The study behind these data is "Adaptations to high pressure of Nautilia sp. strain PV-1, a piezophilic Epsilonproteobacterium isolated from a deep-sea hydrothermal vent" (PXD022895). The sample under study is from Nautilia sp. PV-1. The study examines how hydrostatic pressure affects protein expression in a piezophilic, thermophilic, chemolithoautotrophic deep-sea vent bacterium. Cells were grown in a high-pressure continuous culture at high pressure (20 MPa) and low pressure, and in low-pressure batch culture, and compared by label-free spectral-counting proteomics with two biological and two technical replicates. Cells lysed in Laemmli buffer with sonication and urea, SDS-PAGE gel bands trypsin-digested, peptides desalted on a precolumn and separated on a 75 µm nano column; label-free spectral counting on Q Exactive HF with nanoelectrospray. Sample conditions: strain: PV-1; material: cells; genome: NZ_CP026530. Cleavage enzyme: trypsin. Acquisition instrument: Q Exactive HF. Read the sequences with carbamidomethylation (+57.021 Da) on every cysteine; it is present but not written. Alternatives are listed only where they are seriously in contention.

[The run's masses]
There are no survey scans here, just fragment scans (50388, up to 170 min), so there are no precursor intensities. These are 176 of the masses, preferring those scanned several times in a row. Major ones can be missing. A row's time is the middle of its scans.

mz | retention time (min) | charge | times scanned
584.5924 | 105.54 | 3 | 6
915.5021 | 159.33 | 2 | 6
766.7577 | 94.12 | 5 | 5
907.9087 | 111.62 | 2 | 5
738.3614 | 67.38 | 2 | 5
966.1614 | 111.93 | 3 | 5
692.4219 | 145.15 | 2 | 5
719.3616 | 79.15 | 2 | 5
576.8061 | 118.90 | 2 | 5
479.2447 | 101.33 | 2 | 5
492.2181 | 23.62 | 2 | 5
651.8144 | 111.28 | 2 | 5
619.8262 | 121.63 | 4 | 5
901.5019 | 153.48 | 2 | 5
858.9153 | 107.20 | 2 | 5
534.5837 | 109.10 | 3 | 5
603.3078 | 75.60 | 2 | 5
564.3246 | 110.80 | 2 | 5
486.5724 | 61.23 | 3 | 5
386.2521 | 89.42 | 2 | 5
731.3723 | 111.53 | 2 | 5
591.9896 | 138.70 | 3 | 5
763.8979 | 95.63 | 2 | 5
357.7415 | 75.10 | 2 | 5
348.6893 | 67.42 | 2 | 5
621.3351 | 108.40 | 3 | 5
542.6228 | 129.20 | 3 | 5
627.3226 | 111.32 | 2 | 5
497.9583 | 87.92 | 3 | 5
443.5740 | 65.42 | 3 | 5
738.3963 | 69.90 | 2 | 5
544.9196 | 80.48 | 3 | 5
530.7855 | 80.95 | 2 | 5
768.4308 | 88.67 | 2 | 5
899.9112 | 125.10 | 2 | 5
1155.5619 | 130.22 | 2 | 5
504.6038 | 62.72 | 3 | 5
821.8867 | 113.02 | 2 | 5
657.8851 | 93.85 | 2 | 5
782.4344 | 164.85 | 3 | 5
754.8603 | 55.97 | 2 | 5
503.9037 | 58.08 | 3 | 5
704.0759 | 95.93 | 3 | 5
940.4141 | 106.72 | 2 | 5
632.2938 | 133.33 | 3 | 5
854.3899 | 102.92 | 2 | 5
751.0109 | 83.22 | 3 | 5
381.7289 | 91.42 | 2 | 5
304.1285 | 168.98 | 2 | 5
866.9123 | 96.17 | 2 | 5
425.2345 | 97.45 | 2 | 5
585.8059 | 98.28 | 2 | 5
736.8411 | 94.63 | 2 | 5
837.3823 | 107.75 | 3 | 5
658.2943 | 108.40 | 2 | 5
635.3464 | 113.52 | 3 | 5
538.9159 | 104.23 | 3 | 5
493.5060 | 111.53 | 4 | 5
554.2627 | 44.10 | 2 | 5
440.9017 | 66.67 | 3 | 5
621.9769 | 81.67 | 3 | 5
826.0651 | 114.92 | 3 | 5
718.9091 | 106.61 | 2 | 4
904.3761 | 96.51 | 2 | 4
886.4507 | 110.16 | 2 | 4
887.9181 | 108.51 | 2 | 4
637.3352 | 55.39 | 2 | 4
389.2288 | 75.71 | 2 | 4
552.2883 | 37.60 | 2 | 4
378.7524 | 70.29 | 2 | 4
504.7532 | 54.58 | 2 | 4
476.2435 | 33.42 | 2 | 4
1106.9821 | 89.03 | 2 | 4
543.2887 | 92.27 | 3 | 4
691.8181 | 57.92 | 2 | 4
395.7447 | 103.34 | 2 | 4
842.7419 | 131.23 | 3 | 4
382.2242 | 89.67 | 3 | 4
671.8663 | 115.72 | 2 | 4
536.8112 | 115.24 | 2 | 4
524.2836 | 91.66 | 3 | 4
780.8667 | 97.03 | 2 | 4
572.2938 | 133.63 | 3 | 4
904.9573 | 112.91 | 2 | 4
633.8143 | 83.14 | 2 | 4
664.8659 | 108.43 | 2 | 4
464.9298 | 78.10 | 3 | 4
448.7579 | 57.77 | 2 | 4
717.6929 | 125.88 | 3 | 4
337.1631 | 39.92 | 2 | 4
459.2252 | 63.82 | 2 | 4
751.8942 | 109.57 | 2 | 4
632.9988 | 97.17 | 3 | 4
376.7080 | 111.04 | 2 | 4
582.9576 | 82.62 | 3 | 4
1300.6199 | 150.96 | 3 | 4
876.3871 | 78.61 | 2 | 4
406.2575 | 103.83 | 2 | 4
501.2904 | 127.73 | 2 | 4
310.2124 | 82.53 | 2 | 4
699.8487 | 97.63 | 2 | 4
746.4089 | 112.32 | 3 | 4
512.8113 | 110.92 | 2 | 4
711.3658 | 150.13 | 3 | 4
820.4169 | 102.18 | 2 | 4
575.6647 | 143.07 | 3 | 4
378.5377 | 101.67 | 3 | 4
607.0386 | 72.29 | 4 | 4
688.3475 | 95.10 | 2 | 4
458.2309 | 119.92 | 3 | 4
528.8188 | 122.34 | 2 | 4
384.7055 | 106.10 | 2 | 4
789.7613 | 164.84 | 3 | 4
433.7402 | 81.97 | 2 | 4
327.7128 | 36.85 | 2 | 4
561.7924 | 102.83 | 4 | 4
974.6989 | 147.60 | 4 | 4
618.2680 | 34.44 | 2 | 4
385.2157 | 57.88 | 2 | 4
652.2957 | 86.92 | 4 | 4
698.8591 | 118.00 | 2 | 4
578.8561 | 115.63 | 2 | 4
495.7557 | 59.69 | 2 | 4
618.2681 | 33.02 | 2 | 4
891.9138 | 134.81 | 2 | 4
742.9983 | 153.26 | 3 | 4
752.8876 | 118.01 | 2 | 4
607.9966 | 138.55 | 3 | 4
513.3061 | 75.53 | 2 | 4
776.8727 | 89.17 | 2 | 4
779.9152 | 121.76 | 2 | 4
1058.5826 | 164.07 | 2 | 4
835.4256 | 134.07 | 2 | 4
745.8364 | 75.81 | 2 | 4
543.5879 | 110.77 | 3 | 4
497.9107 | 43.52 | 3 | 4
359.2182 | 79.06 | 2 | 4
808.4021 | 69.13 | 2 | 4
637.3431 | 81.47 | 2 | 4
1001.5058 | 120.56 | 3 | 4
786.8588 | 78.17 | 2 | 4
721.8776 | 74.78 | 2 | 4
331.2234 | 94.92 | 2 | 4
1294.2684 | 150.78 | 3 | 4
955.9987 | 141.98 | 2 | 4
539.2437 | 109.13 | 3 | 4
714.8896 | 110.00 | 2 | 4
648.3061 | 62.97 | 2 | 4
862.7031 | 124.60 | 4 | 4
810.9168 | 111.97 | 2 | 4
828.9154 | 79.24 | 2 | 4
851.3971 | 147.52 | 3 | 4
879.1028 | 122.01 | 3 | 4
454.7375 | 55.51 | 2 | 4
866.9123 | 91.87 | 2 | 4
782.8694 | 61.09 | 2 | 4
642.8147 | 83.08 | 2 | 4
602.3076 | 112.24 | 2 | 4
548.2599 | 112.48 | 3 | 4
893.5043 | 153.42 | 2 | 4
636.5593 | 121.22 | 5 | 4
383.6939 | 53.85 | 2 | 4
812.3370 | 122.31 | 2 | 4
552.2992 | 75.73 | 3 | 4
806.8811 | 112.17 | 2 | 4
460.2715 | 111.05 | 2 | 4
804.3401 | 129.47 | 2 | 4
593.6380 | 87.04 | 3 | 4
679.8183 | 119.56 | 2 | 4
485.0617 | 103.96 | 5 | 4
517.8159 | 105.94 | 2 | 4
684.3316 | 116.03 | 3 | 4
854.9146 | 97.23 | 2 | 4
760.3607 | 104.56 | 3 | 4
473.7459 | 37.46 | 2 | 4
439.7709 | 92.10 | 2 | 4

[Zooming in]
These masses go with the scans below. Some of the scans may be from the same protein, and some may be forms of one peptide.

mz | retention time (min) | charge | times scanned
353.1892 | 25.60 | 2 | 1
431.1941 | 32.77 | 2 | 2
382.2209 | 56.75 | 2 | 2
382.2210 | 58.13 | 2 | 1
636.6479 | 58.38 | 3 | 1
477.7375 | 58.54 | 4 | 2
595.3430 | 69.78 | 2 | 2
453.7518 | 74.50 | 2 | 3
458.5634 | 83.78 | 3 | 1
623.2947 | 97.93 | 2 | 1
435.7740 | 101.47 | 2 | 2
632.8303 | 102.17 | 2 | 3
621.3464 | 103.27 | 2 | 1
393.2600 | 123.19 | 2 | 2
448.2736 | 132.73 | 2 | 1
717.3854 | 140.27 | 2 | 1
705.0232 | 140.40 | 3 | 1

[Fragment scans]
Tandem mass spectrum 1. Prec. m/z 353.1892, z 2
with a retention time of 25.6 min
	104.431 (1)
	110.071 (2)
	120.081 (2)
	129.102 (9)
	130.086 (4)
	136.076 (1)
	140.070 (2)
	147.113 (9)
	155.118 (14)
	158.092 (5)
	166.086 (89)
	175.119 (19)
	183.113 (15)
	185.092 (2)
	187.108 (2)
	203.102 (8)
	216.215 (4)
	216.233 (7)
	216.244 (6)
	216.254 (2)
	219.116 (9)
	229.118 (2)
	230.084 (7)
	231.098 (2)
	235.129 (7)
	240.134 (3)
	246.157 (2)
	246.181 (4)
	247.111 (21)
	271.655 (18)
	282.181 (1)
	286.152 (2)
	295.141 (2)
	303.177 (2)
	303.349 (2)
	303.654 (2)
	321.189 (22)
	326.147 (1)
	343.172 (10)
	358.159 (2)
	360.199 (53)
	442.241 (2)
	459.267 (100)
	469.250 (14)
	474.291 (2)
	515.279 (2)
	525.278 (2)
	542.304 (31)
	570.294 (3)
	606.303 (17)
Shortlist:
- VM(ox)VGGAR 99%
Marked peaks:
* 459.267 = y5
* 360.199 = y4
* 542.304 = y6-CH4SO
* 321.189 = p-CH4SO++
* 247.111 = b2
* 175.119 = y1
* 271.655 = y6-CH4SO++
* 606.303 = y6
* 183.113 = b2-CH4SO
* 343.172 = y4-NH3
* 219.116 = a2
* 158.092 = y1-NH3
* 303.654 = y6++
* 303.177 = y3
* 442.241 = y5-NH3
* 286.152 = y3-NH3
* 246.157 = y2
* 295.141 = y6-NH3++
* 282.181 = b3-CH4SO

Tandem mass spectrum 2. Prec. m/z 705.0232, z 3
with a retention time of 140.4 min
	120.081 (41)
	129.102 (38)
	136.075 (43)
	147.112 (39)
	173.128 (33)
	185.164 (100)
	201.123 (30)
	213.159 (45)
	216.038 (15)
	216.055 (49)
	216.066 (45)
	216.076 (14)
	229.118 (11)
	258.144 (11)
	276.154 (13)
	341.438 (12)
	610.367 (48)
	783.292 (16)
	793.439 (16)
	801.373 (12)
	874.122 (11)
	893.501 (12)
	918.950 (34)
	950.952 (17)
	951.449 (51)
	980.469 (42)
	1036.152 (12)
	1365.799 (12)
Shortlist: none found

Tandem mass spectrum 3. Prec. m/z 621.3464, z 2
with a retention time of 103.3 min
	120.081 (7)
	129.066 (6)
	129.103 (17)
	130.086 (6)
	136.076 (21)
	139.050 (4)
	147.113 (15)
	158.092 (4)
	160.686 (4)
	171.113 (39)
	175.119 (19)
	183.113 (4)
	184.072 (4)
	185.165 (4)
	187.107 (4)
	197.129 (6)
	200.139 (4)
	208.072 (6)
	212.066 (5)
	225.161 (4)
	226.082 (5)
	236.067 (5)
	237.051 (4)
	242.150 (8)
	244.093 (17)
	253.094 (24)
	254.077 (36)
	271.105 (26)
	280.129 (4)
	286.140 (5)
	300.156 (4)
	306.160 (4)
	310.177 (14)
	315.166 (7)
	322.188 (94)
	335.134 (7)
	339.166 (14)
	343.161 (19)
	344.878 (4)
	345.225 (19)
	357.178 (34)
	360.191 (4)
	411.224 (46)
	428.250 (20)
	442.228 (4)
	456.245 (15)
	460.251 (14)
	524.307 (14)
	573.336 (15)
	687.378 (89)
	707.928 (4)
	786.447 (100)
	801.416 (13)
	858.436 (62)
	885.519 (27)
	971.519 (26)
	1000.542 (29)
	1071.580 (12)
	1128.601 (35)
Shortlist:
- LGADVVNLDVAR 99%
Marked peaks:
* 786.447 = y7
* 687.378 = y6
* 171.113 = b2
* 1128.601 = y11
* 357.178 = b4
* 1000.542 = y9
* 885.519 = y8
* 428.250 = a5
* 175.119 = y1
* 345.225 = y3
* 343.161 = internal NLD
* 244.093 = internal GAD
* 573.336 = y5
* 456.245 = b5
* 460.251 = y4
* 339.166 = b4-H2O
* 1071.580 = y10
* 242.150 = b3
* 129.066 = internal GA
* 286.140 = internal ADV
* 442.228 = internal VNLD
* 158.092 = y1-NH3

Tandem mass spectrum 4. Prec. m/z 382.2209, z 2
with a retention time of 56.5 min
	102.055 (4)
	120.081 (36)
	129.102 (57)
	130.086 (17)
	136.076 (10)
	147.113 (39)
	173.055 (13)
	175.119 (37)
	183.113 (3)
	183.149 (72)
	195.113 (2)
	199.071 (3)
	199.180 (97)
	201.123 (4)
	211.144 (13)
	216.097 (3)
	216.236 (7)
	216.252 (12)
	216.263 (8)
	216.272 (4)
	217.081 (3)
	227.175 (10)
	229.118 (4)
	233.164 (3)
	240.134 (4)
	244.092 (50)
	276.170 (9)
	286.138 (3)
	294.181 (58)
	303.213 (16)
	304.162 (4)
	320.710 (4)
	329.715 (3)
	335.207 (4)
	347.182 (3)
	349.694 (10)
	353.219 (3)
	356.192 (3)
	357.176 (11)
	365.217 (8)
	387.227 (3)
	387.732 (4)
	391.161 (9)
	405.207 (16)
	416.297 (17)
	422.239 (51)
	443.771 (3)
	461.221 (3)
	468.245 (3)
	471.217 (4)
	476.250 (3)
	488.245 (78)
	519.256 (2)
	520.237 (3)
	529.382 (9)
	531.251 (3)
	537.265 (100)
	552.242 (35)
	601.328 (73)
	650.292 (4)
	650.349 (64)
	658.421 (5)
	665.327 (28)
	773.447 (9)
Shortlist:
- IIDGAFK 99%
Marked peaks:
* 537.265 = y5
* 199.180 = a2
* 650.349 = y6
* 294.181 = y2
* 129.102 = y1-H2O
* 422.239 = y4
* 244.092 = internal DGA
* 147.113 = y1
* 120.081 = immonium F
* 130.086 = y1-NH3
* 173.055 = internal DG
* 357.176 = internal IDGA
* 227.175 = b2
* 391.161 = internal DGAF
* 276.170 = y2-H2O
* 365.217 = y3
* 229.118 = internal ID
* 201.123 = internal ID-CO
* 286.138 = internal IDG
* 520.237 = y5-NH3
* 519.256 = y5-H2O

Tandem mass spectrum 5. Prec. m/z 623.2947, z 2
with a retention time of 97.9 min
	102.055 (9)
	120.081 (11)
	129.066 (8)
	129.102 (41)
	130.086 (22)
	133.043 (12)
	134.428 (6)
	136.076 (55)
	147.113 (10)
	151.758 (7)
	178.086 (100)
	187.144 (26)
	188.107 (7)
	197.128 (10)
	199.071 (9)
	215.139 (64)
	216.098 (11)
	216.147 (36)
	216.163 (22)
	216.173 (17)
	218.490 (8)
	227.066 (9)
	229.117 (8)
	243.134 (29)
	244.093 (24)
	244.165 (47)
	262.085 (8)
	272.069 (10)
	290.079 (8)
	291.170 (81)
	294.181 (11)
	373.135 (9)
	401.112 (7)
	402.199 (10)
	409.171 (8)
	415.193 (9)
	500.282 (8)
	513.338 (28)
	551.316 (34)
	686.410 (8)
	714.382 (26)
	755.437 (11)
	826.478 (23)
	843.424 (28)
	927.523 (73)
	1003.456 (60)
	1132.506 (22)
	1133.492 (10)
Shortlist:
- IECEYGSLFK 99%
Marked peaks:
* 215.139 = a2
* 1003.456 = y8
* 136.076 = immonium Y
* 129.102 = y1-H2O
* 551.316 = y5
* 243.134 = b2
* 843.424 = y7
* 714.382 = y6
* 130.086 = y1-NH3
* 1132.506 = y9
* 133.043 = immonium C(cam)
* 294.181 = y2
* 120.081 = immonium F
* 147.113 = y1
* 102.055 = immonium E

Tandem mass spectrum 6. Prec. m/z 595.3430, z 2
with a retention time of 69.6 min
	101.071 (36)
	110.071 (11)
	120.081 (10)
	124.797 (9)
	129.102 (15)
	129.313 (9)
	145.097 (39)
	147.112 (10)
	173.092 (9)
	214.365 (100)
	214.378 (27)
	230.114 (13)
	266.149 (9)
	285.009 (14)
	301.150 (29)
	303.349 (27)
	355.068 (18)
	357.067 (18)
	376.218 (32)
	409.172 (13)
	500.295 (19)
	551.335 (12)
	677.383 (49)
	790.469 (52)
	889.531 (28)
Shortlist:
- TAQVLSTITQK 99%
Marked peaks:
* 790.469 = y7
* 677.383 = y6
* 145.097 = a2
* 101.071 = immonium Q
* 376.218 = y3
* 301.150 = b3
* 889.531 = y8
* 500.295 = y9-H2O++
* 129.102 = y1-H2O
* 230.114 = internal TQ
* 147.112 = y1
* 173.092 = b2

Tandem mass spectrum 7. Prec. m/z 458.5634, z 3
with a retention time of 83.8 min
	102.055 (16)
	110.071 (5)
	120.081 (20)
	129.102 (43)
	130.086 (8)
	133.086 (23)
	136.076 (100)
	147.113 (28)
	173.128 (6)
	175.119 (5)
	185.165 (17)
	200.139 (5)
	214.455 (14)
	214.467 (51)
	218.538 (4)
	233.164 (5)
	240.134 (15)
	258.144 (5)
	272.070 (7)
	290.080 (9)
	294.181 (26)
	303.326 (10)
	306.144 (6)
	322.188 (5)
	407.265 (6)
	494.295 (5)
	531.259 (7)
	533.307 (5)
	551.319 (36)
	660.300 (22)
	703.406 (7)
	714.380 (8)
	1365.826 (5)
Against scan 5, the neutral mass is about 128.09 Da heavier. Recurring here: that scan's y1, y2, y5 and y6.
Shortlist:
- KIECEYGSLFK 98%
Marked peaks:
* 136.076 = immonium Y
* 129.102 = y1-H2O
* 551.319 = y5
* 147.113 = y1
* 294.181 = y2
* 660.300 = b5
* 120.081 = immonium F
* 102.055 = immonium E
* 240.134 = internal GSL-H2O
* 290.080 = internal EC
* 714.380 = y6
* 130.086 = y1-NH3
* 531.259 = b4
* 272.070 = internal EC-H2O
* 407.265 = y3
* 533.307 = y5-H2O
* 494.295 = y4
* 258.144 = internal GSL

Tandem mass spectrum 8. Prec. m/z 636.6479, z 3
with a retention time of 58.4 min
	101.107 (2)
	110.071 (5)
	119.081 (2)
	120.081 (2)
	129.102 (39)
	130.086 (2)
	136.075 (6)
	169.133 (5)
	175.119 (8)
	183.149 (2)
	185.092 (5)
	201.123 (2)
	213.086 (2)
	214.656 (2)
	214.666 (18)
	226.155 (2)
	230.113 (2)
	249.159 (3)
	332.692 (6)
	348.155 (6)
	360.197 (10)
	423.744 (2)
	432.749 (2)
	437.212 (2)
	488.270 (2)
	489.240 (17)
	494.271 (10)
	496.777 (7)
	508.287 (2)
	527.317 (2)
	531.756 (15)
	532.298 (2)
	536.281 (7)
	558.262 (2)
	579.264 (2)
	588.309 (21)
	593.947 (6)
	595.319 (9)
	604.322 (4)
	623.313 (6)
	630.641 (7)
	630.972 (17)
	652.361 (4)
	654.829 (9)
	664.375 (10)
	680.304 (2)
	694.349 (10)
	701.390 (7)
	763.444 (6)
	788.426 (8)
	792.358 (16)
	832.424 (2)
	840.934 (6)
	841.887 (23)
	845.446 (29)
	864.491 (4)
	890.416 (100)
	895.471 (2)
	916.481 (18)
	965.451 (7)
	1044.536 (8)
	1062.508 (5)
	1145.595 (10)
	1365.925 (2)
Shortlist:
- KPVCDREETVAEFATR 99%
Marked peaks:
* 890.416 = y15++
* 841.887 = y14++
* 630.972 = p-NH3+++
* 792.358 = y13++
* 694.349 = y6
* 494.271 = y4
* 654.829 = y11++
* 175.119 = y1
* 630.641 = p-H2O+++
* 348.155 = internal AEF
* 623.313 = y5
* 593.947 = y15+++
* 120.081 = immonium F
* 558.262 = b9++
* 101.107 = a1
* 226.155 = b2
Probably co-isolated: KVLGEHVTQAGSLVEANR, 3+, precursor 636.68. Ions: y3 360.197, y4 489.240, b5 527.317, y5 588.309, b6 664.375, y6 701.390, b7 763.444, y7 788.426, y8 845.446, b8 864.491, y9 916.481, y10 1044.536, y11 1145.595

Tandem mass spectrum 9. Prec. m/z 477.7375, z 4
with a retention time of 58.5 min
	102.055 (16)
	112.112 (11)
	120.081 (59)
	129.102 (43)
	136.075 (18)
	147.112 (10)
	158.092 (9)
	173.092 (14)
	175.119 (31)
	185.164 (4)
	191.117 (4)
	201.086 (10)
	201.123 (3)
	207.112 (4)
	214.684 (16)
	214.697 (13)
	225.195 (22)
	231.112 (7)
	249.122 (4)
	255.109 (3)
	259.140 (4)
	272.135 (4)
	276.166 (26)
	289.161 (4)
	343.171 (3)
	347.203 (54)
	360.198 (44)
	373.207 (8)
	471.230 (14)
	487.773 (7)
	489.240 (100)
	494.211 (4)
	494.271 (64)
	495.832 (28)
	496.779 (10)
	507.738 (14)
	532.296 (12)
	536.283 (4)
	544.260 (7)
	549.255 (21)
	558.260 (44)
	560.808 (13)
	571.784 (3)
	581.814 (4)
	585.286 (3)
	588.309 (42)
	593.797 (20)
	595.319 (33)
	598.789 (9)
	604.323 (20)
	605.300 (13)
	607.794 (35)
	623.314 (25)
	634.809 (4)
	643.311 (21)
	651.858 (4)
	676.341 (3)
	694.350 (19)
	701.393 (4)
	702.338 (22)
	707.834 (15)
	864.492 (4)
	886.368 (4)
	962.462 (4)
Same neutral mass as scan 8, at another charge and at about the same time. Shared peaks include scan 8's b9++, y1, y4, y5 and y6.
Shortlist:
- KPVCDREETVAEFATR 99%
Marked peaks:
* 494.271 = y4
* 120.081 = immonium F
* 347.203 = y3
* 558.260 = b9++
* 607.794 = b10++
* 175.119 = y1
* 276.166 = y2
* 623.314 = y5
* 549.255 = b9-H2O++
* 643.311 = b11++
* 694.350 = y6
* 102.055 = immonium E
* 707.834 = b12++
* 507.738 = b8++
* 173.092 = internal AT
* 605.300 = y5-H2O
* 201.086 = internal AE
* 598.789 = b10-H2O++
* 158.092 = y1-NH3
* 272.135 = internal DR
* 259.140 = y2-NH3
* 201.123 = internal TV
* 676.341 = y6-H2O

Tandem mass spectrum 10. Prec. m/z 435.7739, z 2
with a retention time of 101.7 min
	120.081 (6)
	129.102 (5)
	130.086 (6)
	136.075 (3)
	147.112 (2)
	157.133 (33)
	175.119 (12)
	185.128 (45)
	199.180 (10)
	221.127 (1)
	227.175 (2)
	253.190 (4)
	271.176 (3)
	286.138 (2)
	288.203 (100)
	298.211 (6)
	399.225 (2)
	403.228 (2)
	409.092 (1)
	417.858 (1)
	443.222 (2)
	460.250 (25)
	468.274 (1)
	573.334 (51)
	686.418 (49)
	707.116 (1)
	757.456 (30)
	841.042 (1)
Shortlist:
- IAIIGDIR 99%
Marked peaks:
* 288.203 = y2
* 573.334 = y5
* 686.418 = y6
* 185.128 = b2
* 157.133 = a2
* 757.456 = y7
* 460.250 = y4
* 175.119 = y1
* 199.180 = internal II-CO
* 298.211 = b3
* 271.176 = y2-NH3
* 227.175 = internal II
* 403.228 = y3
* 286.138 = internal IGD
* 443.222 = y4-NH3
* 399.225 = internal IIGD

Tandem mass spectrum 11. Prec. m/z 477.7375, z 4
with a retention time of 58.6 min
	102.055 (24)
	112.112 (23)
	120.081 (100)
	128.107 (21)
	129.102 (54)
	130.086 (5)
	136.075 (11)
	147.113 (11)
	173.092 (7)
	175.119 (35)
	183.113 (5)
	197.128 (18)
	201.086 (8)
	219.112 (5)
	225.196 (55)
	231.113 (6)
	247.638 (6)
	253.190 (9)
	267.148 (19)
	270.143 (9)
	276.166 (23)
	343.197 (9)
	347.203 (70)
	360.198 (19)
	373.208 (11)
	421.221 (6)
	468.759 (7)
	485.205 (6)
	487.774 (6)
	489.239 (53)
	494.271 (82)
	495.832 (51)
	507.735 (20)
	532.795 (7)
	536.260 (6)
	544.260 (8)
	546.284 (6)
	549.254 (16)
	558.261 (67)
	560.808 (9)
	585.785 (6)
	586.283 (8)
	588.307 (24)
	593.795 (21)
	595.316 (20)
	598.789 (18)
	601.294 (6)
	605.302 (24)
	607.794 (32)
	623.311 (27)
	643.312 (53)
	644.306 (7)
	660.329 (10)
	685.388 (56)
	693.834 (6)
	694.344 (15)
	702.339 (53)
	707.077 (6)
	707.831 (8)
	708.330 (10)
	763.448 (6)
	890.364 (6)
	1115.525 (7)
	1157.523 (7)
The same precursor as scan 9 and at about the same time. Recurring here: that scan's b11++, b12++, y1, y2, y3, y4, y5 and y6.
Shortlist:
- KPVCDREETVAEFATR 99%
Marked peaks:
* 120.081 = immonium F
* 494.271 = y4
* 347.203 = y3
* 558.261 = b9++
* 643.312 = b11++
* 175.119 = y1
* 607.794 = b10++
* 623.311 = y5
* 605.302 = y5-H2O
* 102.055 = immonium E
* 276.166 = y2
* 507.735 = b8++
* 197.128 = internal PV
* 598.789 = b10-H2O++
* 549.254 = b9-H2O++
* 694.344 = y6
* 708.330 = b12++ isotope
* 201.086 = internal AE
* 707.831 = b12++
* 173.092 = internal AT
* 247.638 = y4++
* 219.112 = internal FA

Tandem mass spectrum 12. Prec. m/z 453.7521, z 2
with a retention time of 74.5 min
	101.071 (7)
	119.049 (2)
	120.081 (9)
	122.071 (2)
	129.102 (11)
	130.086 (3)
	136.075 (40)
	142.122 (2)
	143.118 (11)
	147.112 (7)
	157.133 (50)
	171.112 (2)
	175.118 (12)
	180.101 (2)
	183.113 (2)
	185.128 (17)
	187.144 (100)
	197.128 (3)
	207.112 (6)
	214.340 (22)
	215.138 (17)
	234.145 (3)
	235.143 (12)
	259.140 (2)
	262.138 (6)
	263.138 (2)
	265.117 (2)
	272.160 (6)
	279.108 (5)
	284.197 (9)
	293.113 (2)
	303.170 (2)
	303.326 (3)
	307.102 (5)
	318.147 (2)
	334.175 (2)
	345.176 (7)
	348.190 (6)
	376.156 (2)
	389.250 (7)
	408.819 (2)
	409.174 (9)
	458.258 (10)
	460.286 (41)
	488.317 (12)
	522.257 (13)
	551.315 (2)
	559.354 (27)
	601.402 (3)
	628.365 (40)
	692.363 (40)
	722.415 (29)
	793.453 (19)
Shortlist:
- TLGILM(ox)DK 99%
Marked peaks:
* 187.144 = a2
* 628.365 = y6-CH4SO
* 692.363 = y6
* 215.138 = b2
* 522.257 = y4
* 129.102 = y1-H2O
* 458.258 = y4-CH4SO
* 284.197 = internal LGI
* 409.174 = y3
* 345.176 = y3-CH4SO
* 147.112 = y1
* 272.160 = b3
* 262.138 = y2
* 130.086 = y1-NH3
* 197.128 = b2-H2O

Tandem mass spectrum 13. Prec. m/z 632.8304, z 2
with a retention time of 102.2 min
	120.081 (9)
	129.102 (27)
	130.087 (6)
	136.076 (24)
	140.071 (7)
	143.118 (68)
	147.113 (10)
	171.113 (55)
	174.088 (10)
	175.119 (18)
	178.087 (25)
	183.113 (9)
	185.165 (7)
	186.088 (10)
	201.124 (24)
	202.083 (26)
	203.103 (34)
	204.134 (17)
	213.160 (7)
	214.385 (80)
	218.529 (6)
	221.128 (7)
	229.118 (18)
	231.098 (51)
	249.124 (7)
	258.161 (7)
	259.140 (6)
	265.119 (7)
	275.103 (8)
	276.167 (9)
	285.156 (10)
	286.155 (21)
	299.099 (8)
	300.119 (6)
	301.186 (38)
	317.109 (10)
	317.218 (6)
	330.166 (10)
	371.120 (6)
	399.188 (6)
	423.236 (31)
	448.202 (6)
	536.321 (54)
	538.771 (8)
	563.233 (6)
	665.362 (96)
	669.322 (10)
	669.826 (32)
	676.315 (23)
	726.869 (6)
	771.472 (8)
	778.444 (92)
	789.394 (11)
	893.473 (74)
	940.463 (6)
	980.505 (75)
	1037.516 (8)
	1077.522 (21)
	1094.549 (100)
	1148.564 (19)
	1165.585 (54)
Shortlist:
- VANSDIELFTR 99%
Marked peaks:
* 1094.549 = y9
* 665.362 = y5
* 778.444 = y6
* 980.505 = y8
* 893.473 = y7
* 143.118 = a2
* 171.113 = b2
* 1165.585 = y10
* 536.321 = y4
* 423.236 = y3
* 202.083 = internal NS
* 201.124 = internal DI-CO
* 1077.522 = y9-NH3
* 1148.564 = y10-NH3
* 229.118 = internal DI
* 175.119 = y1
* 317.109 = internal NSD
* 186.088 = internal AN
* 285.156 = b3
* 174.088 = internal NS-CO
* 120.081 = immonium F
* 276.167 = y2
* 299.099 = internal NSD-H2O
* 538.771 = y9-H2O++
* 249.124 = internal FT
* 221.128 = internal FT-CO
* 259.140 = y2-NH3

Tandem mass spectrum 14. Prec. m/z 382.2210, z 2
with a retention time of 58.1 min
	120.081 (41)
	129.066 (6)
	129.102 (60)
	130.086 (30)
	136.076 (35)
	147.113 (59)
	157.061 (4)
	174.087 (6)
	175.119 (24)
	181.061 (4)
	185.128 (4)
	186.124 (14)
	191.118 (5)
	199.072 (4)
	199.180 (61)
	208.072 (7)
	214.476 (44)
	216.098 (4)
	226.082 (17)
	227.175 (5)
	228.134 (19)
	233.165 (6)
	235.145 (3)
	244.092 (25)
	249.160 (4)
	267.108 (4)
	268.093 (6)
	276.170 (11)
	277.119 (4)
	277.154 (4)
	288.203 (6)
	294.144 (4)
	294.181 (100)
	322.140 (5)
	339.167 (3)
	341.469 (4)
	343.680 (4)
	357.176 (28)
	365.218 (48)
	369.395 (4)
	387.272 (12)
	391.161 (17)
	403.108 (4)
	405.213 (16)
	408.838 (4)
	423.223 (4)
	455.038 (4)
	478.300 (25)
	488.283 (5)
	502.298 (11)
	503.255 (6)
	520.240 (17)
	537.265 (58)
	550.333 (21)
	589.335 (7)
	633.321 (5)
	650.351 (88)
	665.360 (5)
Same precursor as scan 4, but 2 min later. The peaks in common include scan 4's b2, y1, y2, y3, y5 and y6.
Shortlist:
- IIDGAFK 95%
Marked peaks:
* 294.181 = y2
* 650.351 = y6
* 199.180 = a2
* 129.102 = y1-H2O
* 147.113 = y1
* 537.265 = y5
* 365.218 = y3
* 120.081 = immonium F
* 130.086 = y1-NH3
* 357.176 = internal IDGA
* 244.092 = internal DGA
* 520.240 = y5-NH3
* 391.161 = internal DGAF
* 405.213 = y4-NH3
* 276.170 = y2-H2O
* 129.066 = internal GA
* 633.321 = y6-NH3
* 227.175 = b2
* 277.154 = y2-NH3

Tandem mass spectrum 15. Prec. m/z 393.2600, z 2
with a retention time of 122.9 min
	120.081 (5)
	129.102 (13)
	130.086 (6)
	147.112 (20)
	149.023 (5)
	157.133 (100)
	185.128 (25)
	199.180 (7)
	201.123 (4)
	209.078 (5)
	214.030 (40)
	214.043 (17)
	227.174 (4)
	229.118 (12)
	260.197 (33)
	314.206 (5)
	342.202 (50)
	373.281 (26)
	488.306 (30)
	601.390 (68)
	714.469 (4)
Shortlist:
- ALIDILK 95%
Marked peaks:
* 157.133 = a2
* 601.390 = y5
* 342.202 = internal LID
* 260.197 = y2
* 488.306 = y4
* 373.281 = y3
* 185.128 = b2
* 147.112 = y1
* 129.102 = y1-H2O
* 229.118 = internal ID
* 199.180 = internal LI-CO
* 130.086 = y1-NH3
* 227.174 = internal LI
* 714.469 = y6
* 201.123 = internal ID-CO

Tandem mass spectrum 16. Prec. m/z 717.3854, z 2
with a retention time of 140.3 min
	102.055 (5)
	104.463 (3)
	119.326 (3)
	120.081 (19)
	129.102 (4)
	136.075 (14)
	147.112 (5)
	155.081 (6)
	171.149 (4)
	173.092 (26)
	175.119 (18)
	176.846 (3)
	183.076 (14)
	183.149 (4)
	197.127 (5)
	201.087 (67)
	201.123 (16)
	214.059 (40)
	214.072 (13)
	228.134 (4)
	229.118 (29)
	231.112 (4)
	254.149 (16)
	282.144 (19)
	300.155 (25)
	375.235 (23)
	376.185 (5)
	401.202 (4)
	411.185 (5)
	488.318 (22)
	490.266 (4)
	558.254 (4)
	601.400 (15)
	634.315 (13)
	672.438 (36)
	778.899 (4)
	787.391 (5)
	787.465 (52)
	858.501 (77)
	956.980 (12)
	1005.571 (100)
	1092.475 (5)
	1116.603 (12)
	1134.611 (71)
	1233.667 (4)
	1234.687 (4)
Shortlist: unknown

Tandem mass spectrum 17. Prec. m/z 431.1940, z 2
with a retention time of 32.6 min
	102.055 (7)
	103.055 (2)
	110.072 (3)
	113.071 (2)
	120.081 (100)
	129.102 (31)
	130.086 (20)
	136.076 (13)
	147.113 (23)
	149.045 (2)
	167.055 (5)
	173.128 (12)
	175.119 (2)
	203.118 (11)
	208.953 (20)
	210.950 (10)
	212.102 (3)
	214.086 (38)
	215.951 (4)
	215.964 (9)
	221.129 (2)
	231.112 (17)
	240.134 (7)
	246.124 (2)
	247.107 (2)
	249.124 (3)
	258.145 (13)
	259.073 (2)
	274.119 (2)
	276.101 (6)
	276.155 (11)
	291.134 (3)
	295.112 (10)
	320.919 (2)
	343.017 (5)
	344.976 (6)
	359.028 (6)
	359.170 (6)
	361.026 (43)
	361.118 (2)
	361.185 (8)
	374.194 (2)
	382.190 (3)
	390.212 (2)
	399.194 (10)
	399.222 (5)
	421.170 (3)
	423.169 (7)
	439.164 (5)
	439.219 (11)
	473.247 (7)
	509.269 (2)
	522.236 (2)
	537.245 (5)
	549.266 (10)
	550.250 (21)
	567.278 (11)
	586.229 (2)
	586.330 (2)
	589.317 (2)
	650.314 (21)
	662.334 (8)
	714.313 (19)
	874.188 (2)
Shortlist: no reliable match

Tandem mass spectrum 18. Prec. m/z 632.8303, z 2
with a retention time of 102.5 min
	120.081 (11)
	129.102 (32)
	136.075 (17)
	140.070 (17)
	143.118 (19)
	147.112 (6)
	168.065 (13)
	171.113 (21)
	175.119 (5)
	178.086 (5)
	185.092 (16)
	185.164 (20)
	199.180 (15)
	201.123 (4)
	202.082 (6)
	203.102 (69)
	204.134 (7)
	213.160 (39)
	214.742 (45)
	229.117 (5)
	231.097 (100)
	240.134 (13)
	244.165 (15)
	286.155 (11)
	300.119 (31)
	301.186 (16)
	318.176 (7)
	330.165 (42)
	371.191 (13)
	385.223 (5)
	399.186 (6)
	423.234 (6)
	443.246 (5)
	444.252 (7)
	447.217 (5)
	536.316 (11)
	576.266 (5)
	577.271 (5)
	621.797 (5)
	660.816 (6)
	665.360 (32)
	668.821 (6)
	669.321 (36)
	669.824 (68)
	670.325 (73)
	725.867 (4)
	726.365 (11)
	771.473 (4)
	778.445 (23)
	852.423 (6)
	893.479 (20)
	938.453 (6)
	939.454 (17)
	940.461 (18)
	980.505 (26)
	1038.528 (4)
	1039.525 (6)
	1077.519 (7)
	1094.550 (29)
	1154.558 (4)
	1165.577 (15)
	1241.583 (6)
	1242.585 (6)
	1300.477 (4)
The same precursor as scan 13 and at about the same time. The peaks in common include that scan's y3, y4, y5, y6, y7, y8, y9 and y10.
Shortlist:
- VANSDIELFTR 99%
Marked peaks:
* 665.360 = y5
* 1094.550 = y9
* 980.505 = y8
* 778.445 = y6
* 171.113 = b2
* 893.479 = y7
* 143.118 = a2
* 1165.577 = y10
* 120.081 = immonium F
* 536.316 = y4
* 1077.519 = y9-NH3
* 423.234 = y3
* 175.119 = y1
Probably co-isolated: TEVLIPSDVSFKEEGNK, 3+, precursor 631.33. Ions: y1 147.112, b2 231.097, y3 318.176, b3 330.165, y4 447.217, y5 576.266, y8 938.453

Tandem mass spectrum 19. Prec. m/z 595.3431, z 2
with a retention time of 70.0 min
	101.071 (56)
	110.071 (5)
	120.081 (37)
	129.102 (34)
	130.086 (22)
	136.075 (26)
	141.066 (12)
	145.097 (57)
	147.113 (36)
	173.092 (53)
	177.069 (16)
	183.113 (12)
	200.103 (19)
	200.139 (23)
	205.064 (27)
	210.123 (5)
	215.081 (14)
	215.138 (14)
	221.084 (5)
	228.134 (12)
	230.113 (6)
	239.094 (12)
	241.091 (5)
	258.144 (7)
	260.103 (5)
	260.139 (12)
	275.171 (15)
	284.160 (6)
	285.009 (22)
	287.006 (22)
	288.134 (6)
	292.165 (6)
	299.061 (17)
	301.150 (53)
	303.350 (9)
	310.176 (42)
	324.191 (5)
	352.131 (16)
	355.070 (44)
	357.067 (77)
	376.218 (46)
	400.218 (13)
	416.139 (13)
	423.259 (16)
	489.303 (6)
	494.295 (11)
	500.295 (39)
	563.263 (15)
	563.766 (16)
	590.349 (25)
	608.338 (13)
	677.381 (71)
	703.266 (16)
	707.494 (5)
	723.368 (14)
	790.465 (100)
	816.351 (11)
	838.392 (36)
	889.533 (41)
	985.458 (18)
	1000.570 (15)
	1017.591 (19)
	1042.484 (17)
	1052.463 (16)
Same precursor as scan 6 and at about the same time. Recurring here: scan 6's b2, b3, y1, y3, y6, y7 and y8.
Shortlist:
- TAQVLSTITQK 99%
Marked peaks:
* 790.465 = y7
* 677.381 = y6
* 145.097 = a2
* 101.071 = immonium Q
* 301.150 = b3
* 173.092 = b2
* 376.218 = y3
* 889.533 = y8
* 500.295 = y9-H2O++
* 147.113 = y1
* 129.102 = y1-H2O
* 590.349 = y5
* 200.139 = internal QV-CO
* 130.086 = y1-NH3
* 200.103 = internal AQ
* 1017.591 = y9
* 275.171 = y2
* 1000.570 = y9-NH3
* 215.138 = internal TI
* 400.218 = b4
* 228.134 = internal QV
* 258.144 = y2-NH3
* 230.113 = internal TQ
* 489.303 = y4
Probably co-isolated: M(ox)GFDDNALYK, 2+, precursor 595.26. Ions: b2 205.064, y2 310.176, b3 352.131, y3 423.259, y4 494.295, y5 608.338, y6 723.368, y7 838.392, y8 985.458, y9 1042.484

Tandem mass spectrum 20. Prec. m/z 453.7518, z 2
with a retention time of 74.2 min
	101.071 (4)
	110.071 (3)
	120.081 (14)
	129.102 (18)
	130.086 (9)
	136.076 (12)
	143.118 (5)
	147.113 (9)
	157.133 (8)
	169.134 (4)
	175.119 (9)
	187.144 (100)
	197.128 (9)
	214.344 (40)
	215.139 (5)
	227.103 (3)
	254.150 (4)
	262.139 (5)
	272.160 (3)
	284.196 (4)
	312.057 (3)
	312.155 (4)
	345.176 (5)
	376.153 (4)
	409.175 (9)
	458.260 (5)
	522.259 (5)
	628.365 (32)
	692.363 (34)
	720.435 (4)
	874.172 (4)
The same precursor as scan 12 and at about the same time. The peaks in common include scan 12's b2, b3, y1, y2, y3, y4 and y6.
Shortlist:
- TLGILM(ox)DK 99%
Marked peaks:
* 187.144 = a2
* 692.363 = y6
* 628.365 = y6-CH4SO
* 129.102 = y1-H2O
* 197.128 = b2-H2O
* 147.113 = y1
* 130.086 = y1-NH3
* 409.175 = y3
* 215.139 = b2
* 458.260 = y4-CH4SO
* 262.139 = y2
* 522.259 = y4
* 345.176 = y3-CH4SO
* 376.153 = internal LM(ox)D
* 254.150 = b3-H2O
* 284.196 = internal LGI
* 272.160 = b3

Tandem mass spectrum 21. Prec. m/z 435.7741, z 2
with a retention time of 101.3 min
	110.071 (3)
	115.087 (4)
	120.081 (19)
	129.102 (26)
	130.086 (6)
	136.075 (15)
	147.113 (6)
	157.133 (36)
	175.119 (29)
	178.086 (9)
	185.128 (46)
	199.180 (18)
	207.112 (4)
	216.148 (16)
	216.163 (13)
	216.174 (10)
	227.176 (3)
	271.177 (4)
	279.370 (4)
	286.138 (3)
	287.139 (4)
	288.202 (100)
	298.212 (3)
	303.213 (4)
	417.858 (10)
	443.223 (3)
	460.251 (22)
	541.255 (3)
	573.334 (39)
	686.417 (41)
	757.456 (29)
The same precursor as scan 10 and at about the same time. The peaks in common include that scan's b2, b3, y1, y2, y4, y5, y6 and y7.
Shortlist:
- IAIIGDIR 99%
Marked peaks:
* 288.202 = y2
* 185.128 = b2
* 686.417 = y6
* 573.334 = y5
* 157.133 = a2
* 757.456 = y7
* 175.119 = y1
* 460.251 = y4
* 199.180 = internal II-CO
* 271.177 = y2-NH3
* 298.212 = b3
* 286.138 = internal IGD
* 443.223 = y4-NH3
* 227.176 = internal II

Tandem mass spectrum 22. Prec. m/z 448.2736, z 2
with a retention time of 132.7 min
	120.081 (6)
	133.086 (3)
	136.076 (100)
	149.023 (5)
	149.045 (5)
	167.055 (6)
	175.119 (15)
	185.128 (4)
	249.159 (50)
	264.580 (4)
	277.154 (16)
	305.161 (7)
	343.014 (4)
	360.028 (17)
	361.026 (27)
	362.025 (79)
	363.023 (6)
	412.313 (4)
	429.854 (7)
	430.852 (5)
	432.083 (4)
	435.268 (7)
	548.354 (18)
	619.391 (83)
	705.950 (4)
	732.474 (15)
Shortlist:
- YLALLFR 99%
Marked peaks:
* 136.076 = immonium Y
* 619.391 = y5
* 249.159 = a2
* 548.354 = y4
* 277.154 = b2
* 732.474 = y6
* 175.119 = y1
* 305.161 = y2-NH3
* 435.268 = y3
* 120.081 = immonium F
* 185.128 = internal LA

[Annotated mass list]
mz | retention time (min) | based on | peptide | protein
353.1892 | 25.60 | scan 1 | VM(ox)VGGAR | hemG
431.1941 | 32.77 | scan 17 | unassigned | -
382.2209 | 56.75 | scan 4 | IIDGAFK | Periplasmic protein (B9L8D6)
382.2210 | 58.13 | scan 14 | IIDGAFK | Periplasmic protein (B9L8D6)
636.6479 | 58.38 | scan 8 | KPVCDREETVAEFATR | hemG
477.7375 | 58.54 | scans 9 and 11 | KPVCDREETVAEFATR | hemG
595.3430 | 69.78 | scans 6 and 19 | TAQVLSTITQK | Periplasmic protein (B9L8D6)
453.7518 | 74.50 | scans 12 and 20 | TLGILM(ox)DK | hemG
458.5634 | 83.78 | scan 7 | KIECEYGSLFK | hemG
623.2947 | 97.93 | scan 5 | IECEYGSLFK | hemG
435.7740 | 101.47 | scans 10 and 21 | IAIIGDIR | pyrB
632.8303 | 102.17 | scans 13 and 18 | VANSDIELFTR | pyrB
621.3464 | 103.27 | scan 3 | LGADVVNLDVAR | pyrB
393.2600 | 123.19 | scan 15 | ALIDILK | DNA 3'-5' helicase (B9L818)
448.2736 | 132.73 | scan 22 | YLALLFR | DNA 3'-5' helicase (B9L818)
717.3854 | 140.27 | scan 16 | unassigned | -
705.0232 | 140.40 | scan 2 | unassigned | -

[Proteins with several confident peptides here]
- Scans 1, 5, 7, 8, 9, 11, 12 and 20: 5 peptides of Coproporphyrinogen III oxidase (hemG, B9L5N9, Nautilia profundicola). These scans cover residues 120-135, 172-182, 291-298 and 309-315 of its 409 residues.
- Scans 3, 10, 13, 18 and 21: 3 peptides of Aspartate carbamoyltransferase (pyrB, B9L8G4, Nautilia profundicola). These scans cover residues 62-73, 151-158 and 162-172 of its 293 residues.
- Scans 4, 6, 14 and 19: 2 peptides of Periplasmic protein (NAMH_0476, B9L8D6, Nautilia profundicola). These scans cover residues 236-246 and 349-355 of its 358 residues.
- Scans 15 and 22: 2 peptides of DNA 3'-5' helicase (NAMH_0353, B9L818, Nautilia profundicola). These scans cover residues 23-29 and 507-513 of its 878 residues.